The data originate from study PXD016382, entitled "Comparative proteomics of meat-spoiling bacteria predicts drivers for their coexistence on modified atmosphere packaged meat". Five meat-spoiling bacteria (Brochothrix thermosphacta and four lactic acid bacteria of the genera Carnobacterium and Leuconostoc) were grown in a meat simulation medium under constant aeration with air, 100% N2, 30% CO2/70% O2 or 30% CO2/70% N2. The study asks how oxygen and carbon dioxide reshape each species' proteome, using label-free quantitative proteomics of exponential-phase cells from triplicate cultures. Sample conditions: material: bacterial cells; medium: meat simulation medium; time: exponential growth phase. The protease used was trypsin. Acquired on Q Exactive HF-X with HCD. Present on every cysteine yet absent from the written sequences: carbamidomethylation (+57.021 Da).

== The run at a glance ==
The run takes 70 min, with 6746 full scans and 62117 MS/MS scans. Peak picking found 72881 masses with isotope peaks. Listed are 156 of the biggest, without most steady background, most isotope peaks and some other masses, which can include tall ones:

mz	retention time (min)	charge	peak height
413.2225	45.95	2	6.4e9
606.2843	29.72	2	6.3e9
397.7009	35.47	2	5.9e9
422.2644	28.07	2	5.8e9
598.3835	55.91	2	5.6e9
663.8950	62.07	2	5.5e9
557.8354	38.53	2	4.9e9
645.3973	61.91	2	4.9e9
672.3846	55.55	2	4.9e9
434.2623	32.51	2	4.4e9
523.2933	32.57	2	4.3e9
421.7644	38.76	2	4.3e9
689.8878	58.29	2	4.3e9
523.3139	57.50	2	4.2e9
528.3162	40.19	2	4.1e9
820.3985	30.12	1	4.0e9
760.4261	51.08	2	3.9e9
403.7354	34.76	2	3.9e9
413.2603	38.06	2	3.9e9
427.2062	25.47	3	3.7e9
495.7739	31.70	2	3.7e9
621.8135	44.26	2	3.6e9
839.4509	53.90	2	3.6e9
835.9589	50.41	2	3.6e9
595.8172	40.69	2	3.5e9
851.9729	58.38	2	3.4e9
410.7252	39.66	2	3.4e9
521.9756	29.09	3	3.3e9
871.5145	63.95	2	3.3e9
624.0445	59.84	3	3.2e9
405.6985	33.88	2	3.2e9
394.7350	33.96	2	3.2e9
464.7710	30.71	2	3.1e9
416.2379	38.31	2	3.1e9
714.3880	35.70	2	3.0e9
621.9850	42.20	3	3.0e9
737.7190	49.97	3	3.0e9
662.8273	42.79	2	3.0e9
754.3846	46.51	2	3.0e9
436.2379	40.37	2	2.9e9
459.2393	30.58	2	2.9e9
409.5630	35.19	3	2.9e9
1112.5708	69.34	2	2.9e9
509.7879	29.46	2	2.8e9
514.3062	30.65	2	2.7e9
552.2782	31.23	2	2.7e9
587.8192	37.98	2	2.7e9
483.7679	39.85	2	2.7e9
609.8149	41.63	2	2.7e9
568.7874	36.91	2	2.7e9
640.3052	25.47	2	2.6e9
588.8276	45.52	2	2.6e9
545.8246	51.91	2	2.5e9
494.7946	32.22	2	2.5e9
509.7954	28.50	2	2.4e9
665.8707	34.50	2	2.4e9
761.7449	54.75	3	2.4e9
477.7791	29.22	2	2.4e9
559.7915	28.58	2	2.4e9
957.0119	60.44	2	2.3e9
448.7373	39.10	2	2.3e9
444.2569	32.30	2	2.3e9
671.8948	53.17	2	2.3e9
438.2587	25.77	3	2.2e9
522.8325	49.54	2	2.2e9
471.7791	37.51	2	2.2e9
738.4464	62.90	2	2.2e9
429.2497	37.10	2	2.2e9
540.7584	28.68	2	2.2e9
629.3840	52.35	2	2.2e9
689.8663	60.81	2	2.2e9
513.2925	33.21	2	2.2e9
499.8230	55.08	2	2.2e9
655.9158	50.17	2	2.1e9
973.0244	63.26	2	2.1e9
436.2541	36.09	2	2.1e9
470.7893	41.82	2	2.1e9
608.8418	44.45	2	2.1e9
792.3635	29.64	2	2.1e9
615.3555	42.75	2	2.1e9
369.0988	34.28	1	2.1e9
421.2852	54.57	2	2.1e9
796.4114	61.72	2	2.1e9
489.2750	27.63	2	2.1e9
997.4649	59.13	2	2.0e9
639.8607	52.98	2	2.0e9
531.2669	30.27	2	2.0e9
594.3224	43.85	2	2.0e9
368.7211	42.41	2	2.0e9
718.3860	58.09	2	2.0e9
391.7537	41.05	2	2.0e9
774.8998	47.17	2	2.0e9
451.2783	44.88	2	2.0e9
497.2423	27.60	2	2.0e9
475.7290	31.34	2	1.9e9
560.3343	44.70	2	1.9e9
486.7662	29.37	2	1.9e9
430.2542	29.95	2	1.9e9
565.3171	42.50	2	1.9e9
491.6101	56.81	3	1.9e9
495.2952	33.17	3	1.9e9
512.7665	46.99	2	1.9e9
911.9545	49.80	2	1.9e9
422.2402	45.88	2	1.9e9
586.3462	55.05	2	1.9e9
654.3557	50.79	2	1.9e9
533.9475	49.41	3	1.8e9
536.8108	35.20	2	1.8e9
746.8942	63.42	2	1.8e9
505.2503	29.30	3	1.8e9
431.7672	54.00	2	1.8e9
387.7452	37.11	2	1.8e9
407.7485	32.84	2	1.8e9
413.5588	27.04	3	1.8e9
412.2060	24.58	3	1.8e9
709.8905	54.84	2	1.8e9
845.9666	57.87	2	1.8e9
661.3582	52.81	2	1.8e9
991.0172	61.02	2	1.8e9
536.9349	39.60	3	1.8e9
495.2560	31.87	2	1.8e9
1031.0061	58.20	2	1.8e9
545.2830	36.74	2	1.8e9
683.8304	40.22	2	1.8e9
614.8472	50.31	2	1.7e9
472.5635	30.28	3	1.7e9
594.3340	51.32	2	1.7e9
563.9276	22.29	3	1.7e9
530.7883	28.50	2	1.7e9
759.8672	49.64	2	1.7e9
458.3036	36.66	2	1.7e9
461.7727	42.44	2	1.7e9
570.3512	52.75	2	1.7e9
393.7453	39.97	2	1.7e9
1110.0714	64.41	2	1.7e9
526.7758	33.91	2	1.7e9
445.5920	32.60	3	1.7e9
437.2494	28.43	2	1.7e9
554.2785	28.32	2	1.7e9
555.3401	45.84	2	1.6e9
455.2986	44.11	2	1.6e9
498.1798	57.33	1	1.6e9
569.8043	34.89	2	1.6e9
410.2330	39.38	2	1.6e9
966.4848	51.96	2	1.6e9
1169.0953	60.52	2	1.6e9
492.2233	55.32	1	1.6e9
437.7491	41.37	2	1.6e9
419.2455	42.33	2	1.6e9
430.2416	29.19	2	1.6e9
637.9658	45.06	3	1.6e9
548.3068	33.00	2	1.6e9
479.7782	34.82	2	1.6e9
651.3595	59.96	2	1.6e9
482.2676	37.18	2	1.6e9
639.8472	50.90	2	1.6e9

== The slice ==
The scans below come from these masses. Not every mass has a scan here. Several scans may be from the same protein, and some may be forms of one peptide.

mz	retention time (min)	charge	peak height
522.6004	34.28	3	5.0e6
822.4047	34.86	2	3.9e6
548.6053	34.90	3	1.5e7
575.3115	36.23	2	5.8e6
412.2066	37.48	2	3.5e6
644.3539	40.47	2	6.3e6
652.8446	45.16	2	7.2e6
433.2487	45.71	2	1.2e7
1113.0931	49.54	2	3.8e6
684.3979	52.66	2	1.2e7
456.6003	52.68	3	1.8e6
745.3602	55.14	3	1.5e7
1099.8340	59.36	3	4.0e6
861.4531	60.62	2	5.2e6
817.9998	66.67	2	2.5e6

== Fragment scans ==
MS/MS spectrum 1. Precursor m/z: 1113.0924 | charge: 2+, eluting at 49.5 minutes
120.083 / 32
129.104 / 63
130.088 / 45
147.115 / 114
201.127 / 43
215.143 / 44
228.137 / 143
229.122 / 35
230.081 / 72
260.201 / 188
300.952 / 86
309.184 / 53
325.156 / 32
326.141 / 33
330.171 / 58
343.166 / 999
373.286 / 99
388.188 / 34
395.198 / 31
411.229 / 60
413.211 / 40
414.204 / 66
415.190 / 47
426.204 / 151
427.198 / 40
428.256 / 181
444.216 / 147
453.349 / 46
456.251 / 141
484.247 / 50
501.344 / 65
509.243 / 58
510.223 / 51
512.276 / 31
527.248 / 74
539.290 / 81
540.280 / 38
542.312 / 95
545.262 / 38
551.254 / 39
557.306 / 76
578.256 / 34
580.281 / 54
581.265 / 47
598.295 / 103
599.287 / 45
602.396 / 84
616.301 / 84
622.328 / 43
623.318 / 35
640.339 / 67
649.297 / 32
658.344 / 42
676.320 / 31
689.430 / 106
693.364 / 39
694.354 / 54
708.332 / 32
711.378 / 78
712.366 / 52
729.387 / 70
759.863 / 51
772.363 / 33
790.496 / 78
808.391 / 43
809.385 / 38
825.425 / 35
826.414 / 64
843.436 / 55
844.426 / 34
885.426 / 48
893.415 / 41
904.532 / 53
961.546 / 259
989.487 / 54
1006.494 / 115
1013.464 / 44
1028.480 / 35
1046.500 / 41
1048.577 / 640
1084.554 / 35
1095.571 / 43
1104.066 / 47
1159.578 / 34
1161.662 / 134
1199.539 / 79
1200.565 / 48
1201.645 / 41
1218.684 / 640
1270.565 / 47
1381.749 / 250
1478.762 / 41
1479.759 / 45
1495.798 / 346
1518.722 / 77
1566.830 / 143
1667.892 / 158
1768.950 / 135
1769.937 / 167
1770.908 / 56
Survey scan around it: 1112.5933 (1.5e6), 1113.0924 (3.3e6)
Best match: INDITTANYGISGNTSTQILK selected as M+1 [firm]
Peaks accounted for:
147.115	y1+
260.201	y2+
373.286	y3+
501.344	y4+
602.396	y5+
689.430	y6+
904.532	y8+
961.546	y9+
1048.577	y10+
1161.662	y11+
1218.684	y12+
1381.749	y13+
1495.798	y14+
1566.830	y15+
1667.892	y16+
228.137	b2+
343.166	b3+
456.251	b4+
557.306	b5+
658.344	b6+
729.387	b7+
843.436	b8+
1006.494	b9+
129.104	y1-H2O+
130.088	y1-NH3+
1478.762	y14-NH3+
325.156	b3-H2O+
326.141	b3-NH3+
539.290	b5-H2O+
540.280	b5-NH3+
640.339	b6-H2O+
711.378	b7-H2O+
712.366	b7-NH3+
825.425	b8-H2O+
826.414	b8-NH3+
1046.500	b10-NH3+
1159.578	b11-NH3+
1518.722	b15-NH3+
428.256	a4+
1104.066	precursor-NH3++
201.127	internal IS
215.143	internal IT
229.122	internal DI
230.081	internal ND
330.171	internal DIT
388.188	internal TTAN
444.216	internal NDIT
1479.759	y14-NH3+ iso1

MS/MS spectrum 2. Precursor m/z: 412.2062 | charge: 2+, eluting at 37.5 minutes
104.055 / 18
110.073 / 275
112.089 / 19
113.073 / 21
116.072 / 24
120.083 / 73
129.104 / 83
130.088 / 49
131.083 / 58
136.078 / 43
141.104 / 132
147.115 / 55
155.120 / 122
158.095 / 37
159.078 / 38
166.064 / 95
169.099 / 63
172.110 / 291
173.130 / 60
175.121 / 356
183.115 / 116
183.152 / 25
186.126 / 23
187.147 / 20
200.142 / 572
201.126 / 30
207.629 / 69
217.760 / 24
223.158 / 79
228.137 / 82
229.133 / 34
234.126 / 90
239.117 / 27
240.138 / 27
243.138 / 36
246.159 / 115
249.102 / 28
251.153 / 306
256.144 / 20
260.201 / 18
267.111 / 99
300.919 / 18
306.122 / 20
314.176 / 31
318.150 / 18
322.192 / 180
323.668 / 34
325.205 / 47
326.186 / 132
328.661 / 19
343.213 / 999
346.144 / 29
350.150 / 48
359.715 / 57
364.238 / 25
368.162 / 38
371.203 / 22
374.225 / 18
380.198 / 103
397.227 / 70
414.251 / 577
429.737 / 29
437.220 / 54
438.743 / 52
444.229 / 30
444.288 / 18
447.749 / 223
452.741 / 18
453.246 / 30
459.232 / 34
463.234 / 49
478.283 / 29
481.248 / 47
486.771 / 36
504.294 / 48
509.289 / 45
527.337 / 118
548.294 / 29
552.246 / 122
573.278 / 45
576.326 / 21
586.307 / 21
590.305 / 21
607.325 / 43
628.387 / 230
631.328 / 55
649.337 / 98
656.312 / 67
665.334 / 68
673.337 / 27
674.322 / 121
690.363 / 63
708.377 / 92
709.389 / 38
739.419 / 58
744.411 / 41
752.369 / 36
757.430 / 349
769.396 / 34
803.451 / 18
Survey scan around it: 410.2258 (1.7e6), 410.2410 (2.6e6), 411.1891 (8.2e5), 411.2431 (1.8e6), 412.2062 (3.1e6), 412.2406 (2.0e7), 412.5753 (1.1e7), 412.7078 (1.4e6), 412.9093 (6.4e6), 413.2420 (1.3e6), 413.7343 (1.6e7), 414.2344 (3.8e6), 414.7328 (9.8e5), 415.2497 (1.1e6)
Best match: LASDDFR [tentative]
Peaks accounted for:
175.121	y1+
322.192	y2+
437.220	y3+
552.246	y4+
158.095	y1-NH3+
112.089	R-NH3 immonium
120.083	F immonium

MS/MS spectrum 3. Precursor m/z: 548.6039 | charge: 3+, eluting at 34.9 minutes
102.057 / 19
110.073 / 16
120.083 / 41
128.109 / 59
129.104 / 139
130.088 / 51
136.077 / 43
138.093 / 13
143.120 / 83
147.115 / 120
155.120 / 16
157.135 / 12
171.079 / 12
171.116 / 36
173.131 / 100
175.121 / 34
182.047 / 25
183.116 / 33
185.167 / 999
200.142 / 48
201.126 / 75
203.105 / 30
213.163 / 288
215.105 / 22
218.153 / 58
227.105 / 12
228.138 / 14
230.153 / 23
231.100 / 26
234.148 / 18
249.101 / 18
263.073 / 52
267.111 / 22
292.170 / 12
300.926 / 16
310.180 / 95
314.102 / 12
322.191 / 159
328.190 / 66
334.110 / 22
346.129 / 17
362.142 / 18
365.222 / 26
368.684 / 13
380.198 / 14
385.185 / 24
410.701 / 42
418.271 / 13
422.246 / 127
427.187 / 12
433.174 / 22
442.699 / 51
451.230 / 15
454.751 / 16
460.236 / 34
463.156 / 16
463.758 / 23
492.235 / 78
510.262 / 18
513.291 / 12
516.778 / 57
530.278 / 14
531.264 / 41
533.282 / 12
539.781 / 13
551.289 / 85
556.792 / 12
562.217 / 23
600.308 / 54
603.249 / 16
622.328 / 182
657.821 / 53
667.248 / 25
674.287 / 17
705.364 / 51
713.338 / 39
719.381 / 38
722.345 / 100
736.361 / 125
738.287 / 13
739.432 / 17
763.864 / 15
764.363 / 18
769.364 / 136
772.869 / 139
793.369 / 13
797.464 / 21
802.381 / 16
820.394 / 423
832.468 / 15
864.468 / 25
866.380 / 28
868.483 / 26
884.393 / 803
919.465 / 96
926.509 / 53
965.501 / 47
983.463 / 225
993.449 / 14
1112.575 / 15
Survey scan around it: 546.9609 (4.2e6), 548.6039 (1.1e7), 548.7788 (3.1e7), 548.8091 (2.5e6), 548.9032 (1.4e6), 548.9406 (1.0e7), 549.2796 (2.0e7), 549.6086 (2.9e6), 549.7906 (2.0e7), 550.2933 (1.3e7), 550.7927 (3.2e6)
Best match: VTEDSFTKPEAEYK [firm]
Peaks accounted for:
147.115	y1+
310.180	y2+
510.262	y4+
736.361	y6+
368.684	y6++
965.501	y8+
1112.575	y9+
556.792	y9++
600.308	y10++
657.821	y11++
722.345	y12++
772.869	y13++
201.126	b2+
129.104	y1-H2O+
130.088	y1-NH3+
292.170	y2-H2O+
713.338	y12-H2O++
763.864	y13-H2O++
764.363	y13-NH3++
183.116	b2-H2O+
427.187	b4-H2O+
173.131	a2+
102.057	E immonium
120.083	F immonium
136.077	Y immonium
Probably co-isolated: IVDM(+15.99)AEGFAK (2+, m/z 548.78): b2+ 213.163, y2+ 218.153, b3+ 328.190, y3+ 365.222, y4+ 422.246, y5+ 551.289, y6+ 622.328, y7+ 769.364, y8+ 884.393, y9+ 983.463

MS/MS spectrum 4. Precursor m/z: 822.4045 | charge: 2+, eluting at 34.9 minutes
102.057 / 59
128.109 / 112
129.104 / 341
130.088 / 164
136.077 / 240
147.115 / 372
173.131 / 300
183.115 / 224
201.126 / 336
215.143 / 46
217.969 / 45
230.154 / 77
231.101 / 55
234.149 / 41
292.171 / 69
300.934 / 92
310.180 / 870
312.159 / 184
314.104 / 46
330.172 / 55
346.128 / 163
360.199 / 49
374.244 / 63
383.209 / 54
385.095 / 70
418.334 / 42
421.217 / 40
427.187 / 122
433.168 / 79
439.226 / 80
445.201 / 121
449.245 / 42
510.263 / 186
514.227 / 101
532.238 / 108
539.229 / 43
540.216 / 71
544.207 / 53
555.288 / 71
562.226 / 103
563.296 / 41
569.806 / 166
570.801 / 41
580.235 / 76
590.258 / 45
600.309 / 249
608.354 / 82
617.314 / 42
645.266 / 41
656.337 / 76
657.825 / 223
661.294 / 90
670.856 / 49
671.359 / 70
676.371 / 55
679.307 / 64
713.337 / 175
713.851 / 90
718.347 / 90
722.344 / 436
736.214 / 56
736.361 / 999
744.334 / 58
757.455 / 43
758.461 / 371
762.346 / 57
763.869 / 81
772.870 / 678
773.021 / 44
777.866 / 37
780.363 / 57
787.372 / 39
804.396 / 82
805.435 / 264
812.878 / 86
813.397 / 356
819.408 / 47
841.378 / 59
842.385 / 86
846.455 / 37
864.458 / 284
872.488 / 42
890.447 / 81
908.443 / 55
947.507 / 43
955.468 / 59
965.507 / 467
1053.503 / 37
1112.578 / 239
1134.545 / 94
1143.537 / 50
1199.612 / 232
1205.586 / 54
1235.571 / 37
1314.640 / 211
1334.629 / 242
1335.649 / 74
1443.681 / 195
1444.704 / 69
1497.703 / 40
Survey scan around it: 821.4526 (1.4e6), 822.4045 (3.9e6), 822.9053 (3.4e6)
Same neutral mass as scan 3, at another charge and at about the same time. Recurring here: that scan's y4+, y6+, y8+, y9+, y10++, y11++, y12++ and y13++.
Best match: VTEDSFTKPEAEYK [firm]
Peaks accounted for:
147.115	y1+
310.180	y2+
439.226	y3+
510.263	y4+
736.361	y6+
864.458	y7+
965.507	y8+
1112.578	y9+
1199.612	y10+
600.309	y10++
1314.640	y11+
657.825	y11++
1443.681	y12+
722.344	y12++
772.870	y13++
201.126	b2+
330.172	b3+
445.201	b4+
679.307	b6+
908.443	b8+
1134.545	b10+
1205.586	b11+
1334.629	b12+
1497.703	b13+
129.104	y1-H2O+
130.088	y1-NH3+
292.171	y2-H2O+
421.217	y3-H2O+
718.347	y6-H2O+
846.455	y7-H2O+
713.337	y12-H2O++
763.869	y13-H2O++
183.115	b2-H2O+
312.159	b3-H2O+
427.187	b4-H2O+
514.227	b5-H2O+
661.294	b6-H2O+
762.346	b7-H2O+
173.131	a2+
813.397	precursor-H2O++
230.154	internal TK
231.101	internal TE
346.128	internal TED
590.258	internal PEAEY
102.057	E immonium
136.077	Y immonium

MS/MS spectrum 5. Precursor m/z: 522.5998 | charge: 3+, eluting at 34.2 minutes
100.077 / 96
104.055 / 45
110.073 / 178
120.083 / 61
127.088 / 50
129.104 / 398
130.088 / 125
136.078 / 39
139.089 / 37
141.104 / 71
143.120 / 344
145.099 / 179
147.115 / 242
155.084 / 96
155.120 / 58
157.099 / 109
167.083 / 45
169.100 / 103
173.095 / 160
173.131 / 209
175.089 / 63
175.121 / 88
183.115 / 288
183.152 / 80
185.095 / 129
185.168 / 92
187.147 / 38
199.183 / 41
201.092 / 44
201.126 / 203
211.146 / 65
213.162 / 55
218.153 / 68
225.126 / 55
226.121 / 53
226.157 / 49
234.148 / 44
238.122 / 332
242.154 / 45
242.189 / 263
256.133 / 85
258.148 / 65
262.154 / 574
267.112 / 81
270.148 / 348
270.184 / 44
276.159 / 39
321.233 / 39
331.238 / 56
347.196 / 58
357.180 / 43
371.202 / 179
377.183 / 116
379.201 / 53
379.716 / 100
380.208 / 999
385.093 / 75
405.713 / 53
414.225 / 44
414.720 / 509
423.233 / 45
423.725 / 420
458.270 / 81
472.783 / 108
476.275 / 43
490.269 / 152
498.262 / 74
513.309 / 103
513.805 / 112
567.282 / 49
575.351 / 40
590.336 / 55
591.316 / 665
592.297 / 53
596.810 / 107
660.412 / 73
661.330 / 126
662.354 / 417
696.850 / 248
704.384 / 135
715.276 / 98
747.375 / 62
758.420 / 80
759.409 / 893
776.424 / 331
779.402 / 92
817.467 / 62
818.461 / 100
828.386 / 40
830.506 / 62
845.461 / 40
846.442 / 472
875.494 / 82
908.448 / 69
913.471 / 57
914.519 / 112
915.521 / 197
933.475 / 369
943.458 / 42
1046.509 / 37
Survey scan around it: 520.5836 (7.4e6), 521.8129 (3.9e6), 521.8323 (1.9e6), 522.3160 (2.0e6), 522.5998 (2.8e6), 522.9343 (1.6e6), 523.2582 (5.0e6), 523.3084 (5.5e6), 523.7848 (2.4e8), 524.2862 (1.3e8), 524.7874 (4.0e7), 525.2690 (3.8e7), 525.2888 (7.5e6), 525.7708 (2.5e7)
Best match: ATAEGERDQFLAEK selected as M+1 [good]
Peaks accounted for:
147.115	y1+
276.159	y2+
347.196	y3+
596.810	y10++
661.330	y11++
696.850	y12++
747.375	y13++
173.095	b2+
129.104	y1-H2O+
130.088	y1-NH3+
258.148	y2-H2O+
155.084	b2-H2O+
226.121	b3-H2O+
145.099	a2+
120.083	F immonium

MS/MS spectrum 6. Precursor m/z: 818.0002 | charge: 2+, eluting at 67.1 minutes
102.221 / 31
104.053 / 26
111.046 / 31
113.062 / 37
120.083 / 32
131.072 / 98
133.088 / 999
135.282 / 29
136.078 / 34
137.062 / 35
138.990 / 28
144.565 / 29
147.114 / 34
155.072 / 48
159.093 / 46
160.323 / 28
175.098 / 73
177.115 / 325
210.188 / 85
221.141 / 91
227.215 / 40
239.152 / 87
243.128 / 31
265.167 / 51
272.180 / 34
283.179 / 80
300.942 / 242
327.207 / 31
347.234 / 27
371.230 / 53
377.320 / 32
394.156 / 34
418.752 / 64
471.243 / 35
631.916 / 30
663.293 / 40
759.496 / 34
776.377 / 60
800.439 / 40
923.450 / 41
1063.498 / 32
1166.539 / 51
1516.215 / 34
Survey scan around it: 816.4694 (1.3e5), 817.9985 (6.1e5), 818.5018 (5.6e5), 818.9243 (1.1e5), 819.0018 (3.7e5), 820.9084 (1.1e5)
Best match: no peptide assigned

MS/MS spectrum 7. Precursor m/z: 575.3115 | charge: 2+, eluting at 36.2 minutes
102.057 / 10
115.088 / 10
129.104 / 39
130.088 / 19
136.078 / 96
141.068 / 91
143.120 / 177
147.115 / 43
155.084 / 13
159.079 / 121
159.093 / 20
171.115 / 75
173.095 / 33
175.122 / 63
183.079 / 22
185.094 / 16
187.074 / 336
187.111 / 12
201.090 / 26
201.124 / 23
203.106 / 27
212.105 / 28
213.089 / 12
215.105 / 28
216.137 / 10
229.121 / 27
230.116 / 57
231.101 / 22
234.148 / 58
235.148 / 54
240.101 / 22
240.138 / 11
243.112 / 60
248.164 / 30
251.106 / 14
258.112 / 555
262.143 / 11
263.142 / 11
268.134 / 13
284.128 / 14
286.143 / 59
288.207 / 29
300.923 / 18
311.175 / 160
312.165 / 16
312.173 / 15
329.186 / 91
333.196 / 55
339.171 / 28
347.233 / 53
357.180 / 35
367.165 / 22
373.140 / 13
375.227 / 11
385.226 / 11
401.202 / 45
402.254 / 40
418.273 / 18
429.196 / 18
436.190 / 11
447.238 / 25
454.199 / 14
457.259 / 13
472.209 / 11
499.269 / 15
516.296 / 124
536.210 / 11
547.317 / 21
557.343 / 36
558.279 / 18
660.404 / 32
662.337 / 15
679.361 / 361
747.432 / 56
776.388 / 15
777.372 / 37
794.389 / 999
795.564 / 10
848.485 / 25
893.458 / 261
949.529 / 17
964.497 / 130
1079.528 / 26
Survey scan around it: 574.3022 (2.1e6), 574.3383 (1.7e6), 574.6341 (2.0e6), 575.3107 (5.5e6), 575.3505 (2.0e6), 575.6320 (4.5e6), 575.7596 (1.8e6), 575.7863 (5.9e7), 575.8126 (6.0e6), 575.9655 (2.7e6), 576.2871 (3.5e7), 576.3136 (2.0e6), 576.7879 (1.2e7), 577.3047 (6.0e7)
Best match: EATTSLEAVTK [good]
Peaks accounted for:
147.115	y1+
248.164	y2+
347.233	y3+
418.273	y4+
547.317	y5+
660.404	y6+
747.432	y7+
848.485	y8+
949.529	y9+
201.090	b2+
129.104	y1-H2O+
130.088	y1-NH3+
183.079	b2-H2O+
284.128	b3-H2O+
472.209	b5-H2O+
102.057	a1+
173.095	a2+
Probably co-isolated: ADAVDYNNLR (2+, m/z 575.79): y1+ 175.122, b2+ 187.074, b3+ 258.112, y2+ 288.207, b4+ 357.180, y3+ 402.254, y4+ 516.296, y5+ 679.361, y6+ 794.389, y7+ 893.458, y8+ 964.497, y9+ 1079.528

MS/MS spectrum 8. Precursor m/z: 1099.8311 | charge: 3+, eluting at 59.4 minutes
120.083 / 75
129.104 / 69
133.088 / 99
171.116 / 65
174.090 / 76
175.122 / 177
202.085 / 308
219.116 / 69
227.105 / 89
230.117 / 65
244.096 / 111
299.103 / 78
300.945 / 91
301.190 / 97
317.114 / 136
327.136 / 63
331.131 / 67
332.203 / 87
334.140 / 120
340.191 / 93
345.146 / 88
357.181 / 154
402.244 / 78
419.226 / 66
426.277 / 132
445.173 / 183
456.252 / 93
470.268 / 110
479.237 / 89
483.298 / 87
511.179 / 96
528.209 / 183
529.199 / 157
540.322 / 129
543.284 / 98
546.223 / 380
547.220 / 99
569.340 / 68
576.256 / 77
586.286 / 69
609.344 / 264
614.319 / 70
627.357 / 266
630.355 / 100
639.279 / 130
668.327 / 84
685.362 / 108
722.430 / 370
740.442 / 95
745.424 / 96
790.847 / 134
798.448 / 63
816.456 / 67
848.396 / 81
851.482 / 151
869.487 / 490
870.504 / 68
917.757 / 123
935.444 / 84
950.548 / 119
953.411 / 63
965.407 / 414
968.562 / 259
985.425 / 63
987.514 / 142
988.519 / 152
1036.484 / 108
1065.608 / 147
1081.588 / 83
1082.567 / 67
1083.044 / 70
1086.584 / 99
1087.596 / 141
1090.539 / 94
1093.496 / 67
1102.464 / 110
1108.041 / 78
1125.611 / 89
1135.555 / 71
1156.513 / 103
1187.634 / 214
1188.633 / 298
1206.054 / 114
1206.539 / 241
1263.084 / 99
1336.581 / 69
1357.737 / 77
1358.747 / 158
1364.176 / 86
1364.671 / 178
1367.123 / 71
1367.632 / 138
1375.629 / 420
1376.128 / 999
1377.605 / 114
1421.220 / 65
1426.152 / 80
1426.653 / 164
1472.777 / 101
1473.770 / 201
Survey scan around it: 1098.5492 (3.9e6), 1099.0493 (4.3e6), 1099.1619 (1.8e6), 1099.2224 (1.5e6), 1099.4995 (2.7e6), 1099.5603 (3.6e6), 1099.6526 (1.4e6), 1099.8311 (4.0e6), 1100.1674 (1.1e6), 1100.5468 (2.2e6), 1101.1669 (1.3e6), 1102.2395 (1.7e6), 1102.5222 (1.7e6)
Best match: NSDQTPEIVNDLLFEEDSFHPNDEGYDR selected as M+2 [fair]; NSDQTPEIVN(+0.98)DLLFEEDSFHPNDEGYDR selected as M+1 [speculative]
Either deamidation, or the instrument picked a heavier isotope.
Peaks accounted for (first sequence):
175.122	y1+
639.279	y5+
965.407	y8+
1102.464	y9+
1336.581	y11+
985.425	y16++
1156.513	y19++
1375.629	y23++
1426.152	y24++
202.085	b2+
317.114	b3+
445.173	b4+
546.223	b5+
1367.123	y23-NH3++
299.103	b3-H2O+
528.209	b5-H2O+
529.199	b5-NH3+
1206.054	b21-NH3++
1263.084	b22-NH3++
174.090	a2+
1093.496	precursor-NH3+++
327.136	internal PND
331.131	internal SDQ
340.191	internal PEI
345.146	internal DQT
456.252	internal EIVN
120.083	F immonium
1367.632	y23-NH3++ iso1
1376.128	y23++ iso1
1426.653	y24++ iso1

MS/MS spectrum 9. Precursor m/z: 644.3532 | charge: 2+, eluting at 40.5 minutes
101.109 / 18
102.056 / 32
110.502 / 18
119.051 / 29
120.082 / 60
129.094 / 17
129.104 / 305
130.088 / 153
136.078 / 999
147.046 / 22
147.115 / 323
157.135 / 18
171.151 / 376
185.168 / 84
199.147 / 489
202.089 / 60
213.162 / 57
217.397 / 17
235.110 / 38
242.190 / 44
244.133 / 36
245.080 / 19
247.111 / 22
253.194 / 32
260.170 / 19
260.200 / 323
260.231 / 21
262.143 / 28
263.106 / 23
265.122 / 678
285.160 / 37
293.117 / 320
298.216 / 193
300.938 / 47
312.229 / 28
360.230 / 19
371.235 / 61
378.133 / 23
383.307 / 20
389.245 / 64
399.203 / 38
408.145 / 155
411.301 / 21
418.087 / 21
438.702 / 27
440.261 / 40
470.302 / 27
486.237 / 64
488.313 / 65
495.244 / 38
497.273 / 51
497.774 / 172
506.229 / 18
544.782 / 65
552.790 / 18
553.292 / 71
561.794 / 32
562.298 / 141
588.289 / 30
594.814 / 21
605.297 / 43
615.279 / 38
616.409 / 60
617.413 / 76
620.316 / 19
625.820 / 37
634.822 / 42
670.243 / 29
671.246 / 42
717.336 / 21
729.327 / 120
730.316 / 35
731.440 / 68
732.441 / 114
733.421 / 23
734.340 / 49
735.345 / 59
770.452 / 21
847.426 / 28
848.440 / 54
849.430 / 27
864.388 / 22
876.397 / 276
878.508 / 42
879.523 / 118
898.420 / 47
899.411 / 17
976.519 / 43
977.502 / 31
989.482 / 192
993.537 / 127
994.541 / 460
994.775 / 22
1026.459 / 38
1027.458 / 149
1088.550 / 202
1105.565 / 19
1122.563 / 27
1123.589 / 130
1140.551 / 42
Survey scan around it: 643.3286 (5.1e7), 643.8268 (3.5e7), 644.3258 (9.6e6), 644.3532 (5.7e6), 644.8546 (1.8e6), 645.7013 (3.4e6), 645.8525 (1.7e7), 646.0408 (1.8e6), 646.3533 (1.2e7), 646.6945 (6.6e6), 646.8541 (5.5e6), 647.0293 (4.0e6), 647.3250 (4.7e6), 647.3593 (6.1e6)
Best match: unidentified

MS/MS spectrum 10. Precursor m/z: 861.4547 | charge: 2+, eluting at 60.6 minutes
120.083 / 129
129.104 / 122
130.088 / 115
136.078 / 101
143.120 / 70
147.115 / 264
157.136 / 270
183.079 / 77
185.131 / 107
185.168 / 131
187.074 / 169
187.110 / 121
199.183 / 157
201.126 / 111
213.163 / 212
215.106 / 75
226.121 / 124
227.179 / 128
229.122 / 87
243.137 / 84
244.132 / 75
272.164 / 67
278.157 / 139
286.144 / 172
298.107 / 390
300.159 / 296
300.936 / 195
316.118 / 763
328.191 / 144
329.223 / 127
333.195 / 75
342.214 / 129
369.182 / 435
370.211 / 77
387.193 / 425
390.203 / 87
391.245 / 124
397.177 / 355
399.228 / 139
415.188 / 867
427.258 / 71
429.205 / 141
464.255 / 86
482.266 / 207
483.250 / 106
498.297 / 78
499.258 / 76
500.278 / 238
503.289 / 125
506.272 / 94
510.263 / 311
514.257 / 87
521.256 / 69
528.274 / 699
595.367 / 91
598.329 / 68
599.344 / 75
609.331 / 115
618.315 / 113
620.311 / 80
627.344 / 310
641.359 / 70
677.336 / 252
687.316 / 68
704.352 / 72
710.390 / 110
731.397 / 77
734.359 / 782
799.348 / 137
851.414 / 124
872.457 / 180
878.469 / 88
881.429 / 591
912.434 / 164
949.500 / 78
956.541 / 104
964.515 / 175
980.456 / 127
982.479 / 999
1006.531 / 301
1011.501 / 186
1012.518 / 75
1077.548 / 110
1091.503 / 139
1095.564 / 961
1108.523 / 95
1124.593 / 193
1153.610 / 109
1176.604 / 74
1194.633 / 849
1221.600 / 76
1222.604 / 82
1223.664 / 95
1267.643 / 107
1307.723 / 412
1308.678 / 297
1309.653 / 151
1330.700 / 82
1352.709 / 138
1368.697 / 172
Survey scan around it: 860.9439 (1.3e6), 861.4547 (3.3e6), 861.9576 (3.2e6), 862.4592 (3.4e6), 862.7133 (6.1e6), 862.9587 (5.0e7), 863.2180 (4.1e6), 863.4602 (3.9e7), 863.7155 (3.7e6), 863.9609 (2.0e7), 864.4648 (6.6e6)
Best match: EADVIVLTFGGNDLMK [firm]
Peaks accounted for:
147.115	y1+
278.157	y2+
391.245	y3+
506.272	y4+
620.311	y5+
677.336	y6+
734.359	y7+
881.429	y8+
982.479	y9+
1095.564	y10+
1194.633	y11+
1307.723	y12+
316.118	b3+
415.188	b4+
528.274	b5+
627.344	b6+
129.104	y1-H2O+
130.088	y1-NH3+
1077.548	y10-H2O+
183.079	b2-H2O+
298.107	b3-H2O+
397.177	b4-H2O+
510.263	b5-H2O+
609.331	b6-H2O+
387.193	a4+
500.278	a5+
599.344	a6+
185.168	internal VI-CO
187.074	internal AD
187.110	internal DV-CO
201.126	internal DL-CO
213.163	internal VI
215.106	internal DV
229.122	internal DL
286.144	internal ADV
328.191	internal DVI
399.228	internal ADVI
427.258	internal DVIV
120.083	F immonium

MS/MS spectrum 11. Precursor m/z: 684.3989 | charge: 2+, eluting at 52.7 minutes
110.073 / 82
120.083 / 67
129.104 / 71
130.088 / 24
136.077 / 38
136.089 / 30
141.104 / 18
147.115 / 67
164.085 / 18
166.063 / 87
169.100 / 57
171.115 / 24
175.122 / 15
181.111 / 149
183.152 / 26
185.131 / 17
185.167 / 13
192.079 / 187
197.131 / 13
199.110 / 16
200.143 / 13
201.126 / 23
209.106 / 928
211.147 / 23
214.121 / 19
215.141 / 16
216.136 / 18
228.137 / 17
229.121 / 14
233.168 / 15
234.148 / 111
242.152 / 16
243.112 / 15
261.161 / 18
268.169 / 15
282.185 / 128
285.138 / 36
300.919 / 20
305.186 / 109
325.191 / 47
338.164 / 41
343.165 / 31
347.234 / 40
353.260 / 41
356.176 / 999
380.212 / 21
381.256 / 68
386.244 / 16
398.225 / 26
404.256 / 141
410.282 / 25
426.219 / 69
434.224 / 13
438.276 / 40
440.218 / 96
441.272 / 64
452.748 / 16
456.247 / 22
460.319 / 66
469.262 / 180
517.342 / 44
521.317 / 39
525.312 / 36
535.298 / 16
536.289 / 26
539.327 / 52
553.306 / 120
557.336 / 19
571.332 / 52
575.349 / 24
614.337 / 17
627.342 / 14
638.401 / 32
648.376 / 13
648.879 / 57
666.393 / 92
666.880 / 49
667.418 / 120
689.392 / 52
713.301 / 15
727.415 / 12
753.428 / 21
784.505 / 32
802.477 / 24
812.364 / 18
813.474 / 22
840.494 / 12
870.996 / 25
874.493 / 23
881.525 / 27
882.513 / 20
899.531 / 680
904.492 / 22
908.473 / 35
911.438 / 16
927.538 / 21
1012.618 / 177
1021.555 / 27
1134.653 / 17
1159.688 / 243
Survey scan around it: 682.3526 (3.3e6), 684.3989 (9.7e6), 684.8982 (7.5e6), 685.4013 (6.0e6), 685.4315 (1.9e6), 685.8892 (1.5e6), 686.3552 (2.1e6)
Best match: AHFIPINDLLSK [firm]
Peaks accounted for:
147.115	y1+
234.148	y2+
347.234	y3+
460.319	y4+
575.349	y5+
689.392	y6+
802.477	y7+
899.531	y8+
1012.618	y9+
1159.688	y10+
648.879	y11++
209.106	b2+
356.176	b3+
469.262	b4+
908.473	b8+
1021.555	b9+
1134.653	b10+
129.104	y1-H2O+
130.088	y1-NH3+
216.136	y2-H2O+
557.336	y5-H2O+
881.525	y8-H2O+
882.513	y8-NH3+
338.164	b3-H2O+
181.111	a2+
183.152	internal IP-CO
200.143	internal IN-CO
201.126	internal LS
211.147	internal IP
228.137	internal IN
229.121	internal DL
233.168	internal FI-CO
261.161	internal FI
285.138	internal HF
325.191	internal PIN
343.165	internal IND
398.225	internal HFI
438.276	internal IPIN
440.218	internal PIND
553.306	internal PINDL
666.393	internal PINDLL
110.073	H immonium
120.083	F immonium

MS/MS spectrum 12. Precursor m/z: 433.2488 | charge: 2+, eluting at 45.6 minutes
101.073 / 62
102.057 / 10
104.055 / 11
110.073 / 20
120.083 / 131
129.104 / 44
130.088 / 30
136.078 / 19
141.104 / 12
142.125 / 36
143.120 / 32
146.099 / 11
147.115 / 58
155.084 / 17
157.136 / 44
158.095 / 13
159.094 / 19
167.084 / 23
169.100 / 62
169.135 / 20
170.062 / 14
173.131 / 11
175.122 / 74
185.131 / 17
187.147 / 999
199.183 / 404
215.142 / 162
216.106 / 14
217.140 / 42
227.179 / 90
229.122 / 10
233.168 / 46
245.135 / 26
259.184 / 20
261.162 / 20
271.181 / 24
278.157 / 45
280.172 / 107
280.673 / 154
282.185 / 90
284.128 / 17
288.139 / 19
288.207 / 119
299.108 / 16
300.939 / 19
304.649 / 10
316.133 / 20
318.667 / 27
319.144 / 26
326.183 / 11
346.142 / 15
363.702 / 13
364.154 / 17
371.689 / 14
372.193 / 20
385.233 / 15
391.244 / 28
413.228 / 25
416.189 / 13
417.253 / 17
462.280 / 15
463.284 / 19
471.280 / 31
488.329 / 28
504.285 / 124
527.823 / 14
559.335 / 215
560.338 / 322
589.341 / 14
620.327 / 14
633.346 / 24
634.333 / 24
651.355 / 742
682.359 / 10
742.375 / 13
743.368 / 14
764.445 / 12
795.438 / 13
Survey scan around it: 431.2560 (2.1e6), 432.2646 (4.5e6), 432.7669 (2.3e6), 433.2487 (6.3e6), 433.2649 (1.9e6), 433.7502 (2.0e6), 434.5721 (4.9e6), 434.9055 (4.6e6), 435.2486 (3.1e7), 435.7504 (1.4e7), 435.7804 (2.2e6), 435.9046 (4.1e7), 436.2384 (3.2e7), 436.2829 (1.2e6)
Best match: TIFSEIR [firm]
Peaks accounted for:
175.122	y1+
288.207	y2+
417.253	y3+
504.285	y4+
651.355	y5+
326.183	y5++
764.445	y6+
215.142	b2+
158.095	y1-NH3+
271.181	y2-NH3+
633.346	y5-H2O+
634.333	y5-NH3+
187.147	a2+
233.168	internal IF-CO
261.162	internal IF
346.142	internal FSE-H2O
364.154	internal FSE
102.057	E immonium
120.083	F immonium

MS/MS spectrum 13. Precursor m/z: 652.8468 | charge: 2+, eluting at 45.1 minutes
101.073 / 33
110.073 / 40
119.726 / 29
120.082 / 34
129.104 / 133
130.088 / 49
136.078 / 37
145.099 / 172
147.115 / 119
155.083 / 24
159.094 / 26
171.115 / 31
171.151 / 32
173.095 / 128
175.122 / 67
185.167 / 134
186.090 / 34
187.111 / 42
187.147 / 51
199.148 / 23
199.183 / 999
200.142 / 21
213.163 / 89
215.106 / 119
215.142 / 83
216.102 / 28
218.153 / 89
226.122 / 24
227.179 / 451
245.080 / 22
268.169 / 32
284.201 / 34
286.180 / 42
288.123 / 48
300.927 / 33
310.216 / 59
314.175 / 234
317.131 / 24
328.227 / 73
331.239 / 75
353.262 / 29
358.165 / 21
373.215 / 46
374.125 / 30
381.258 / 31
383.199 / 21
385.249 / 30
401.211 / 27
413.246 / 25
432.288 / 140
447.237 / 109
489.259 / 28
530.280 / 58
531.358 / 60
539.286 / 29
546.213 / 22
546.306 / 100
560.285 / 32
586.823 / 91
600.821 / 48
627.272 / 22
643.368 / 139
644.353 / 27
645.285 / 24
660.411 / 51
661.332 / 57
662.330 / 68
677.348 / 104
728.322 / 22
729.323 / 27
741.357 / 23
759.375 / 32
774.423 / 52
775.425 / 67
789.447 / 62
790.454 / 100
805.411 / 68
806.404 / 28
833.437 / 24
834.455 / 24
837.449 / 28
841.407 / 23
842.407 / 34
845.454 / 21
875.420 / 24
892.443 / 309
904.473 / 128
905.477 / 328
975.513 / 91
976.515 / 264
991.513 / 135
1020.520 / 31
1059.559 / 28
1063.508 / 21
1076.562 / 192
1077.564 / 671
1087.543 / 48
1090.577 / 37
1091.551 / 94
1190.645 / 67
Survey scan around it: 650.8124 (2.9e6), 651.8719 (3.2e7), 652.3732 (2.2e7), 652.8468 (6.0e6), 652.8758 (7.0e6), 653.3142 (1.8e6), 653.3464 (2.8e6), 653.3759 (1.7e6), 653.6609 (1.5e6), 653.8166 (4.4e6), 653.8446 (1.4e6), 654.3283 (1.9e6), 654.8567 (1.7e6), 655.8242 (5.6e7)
Best match: VDVVSQMVSANR [firm]
Peaks accounted for:
175.122	y1+
447.237	y4+
546.306	y5+
677.348	y6+
805.411	y7+
892.443	y8+
991.513	y9+
1090.577	y10+
215.106	b2+
314.175	b3+
413.246	b4+
759.375	b7+
875.420	y8-NH3+
187.111	a2+
286.180	a3+
385.249	a4+
101.073	Q immonium
Probably co-isolated: LLTADEEVTLAK (2+, m/z 651.87): y1+ 147.115, y2+ 218.153, b2+ 227.179, b3+ 328.227, y3+ 331.239, y4+ 432.288, y5+ 531.358, y7+ 789.447, y8+ 904.473, y9+ 975.513, y10+ 1076.562

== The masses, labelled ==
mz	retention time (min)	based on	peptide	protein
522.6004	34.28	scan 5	ATAEGERDQFLAEK selected as M+1	Secreted cell wall DL-endopeptidase (A0A2R8A3L5)
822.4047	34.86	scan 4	VTEDSFTKPEAEYK	Lipase (A0A7Z8G3K0)
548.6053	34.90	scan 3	VTEDSFTKPEAEYK	Lipase (A0A7Z8G3K0)
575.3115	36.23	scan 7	EATTSLEAVTK	Secreted cell wall DL-endopeptidase (A0A2R8A3L5)
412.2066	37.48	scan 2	LASDDFR (only a guess)	-
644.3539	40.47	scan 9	unknown	-
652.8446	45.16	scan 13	VDVVSQMVSANR	Secreted cell wall DL-endopeptidase (A0A2R8A3L5)
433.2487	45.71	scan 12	TIFSEIR	Lipase (A0A7Z8G3K0)
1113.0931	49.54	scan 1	INDITTANYGISGNTSTQILK selected as M+1	Lipase (A0A7Z8G3K0)
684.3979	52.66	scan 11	AHFIPINDLLSK	Lipase (A0A7Z8G3K0)
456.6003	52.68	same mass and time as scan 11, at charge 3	AHFIPINDLLSK	Lipase (A0A7Z8G3K0)
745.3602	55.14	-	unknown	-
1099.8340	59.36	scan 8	NSDQTPEIVNDLLFEEDSFHPNDEGYDR selected as M+2 (uncertain)	Lipase (A0A7Z8G3K0)
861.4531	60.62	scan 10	EADVIVLTFGGNDLMK	Lipase (A0A7Z8G3K0)
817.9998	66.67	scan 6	unknown	-

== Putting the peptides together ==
- Scans 1, 3, 4, 8, 10, 11 and 12: 6 peptides of Lipase (CKN69_10280, A0A7Z8G3K0). These scans cover residues 87-107, 121-136, 145-158, 163-169, 217-228 and 244-271 of its 289 residues.
- Scans 5, 7 and 13: 3 peptides of Secreted cell wall DL-endopeptidase (CKN69_04625, A0A2R8A3L5). These scans cover residues 50-60, 136-147 and 207-220 of its 397 residues.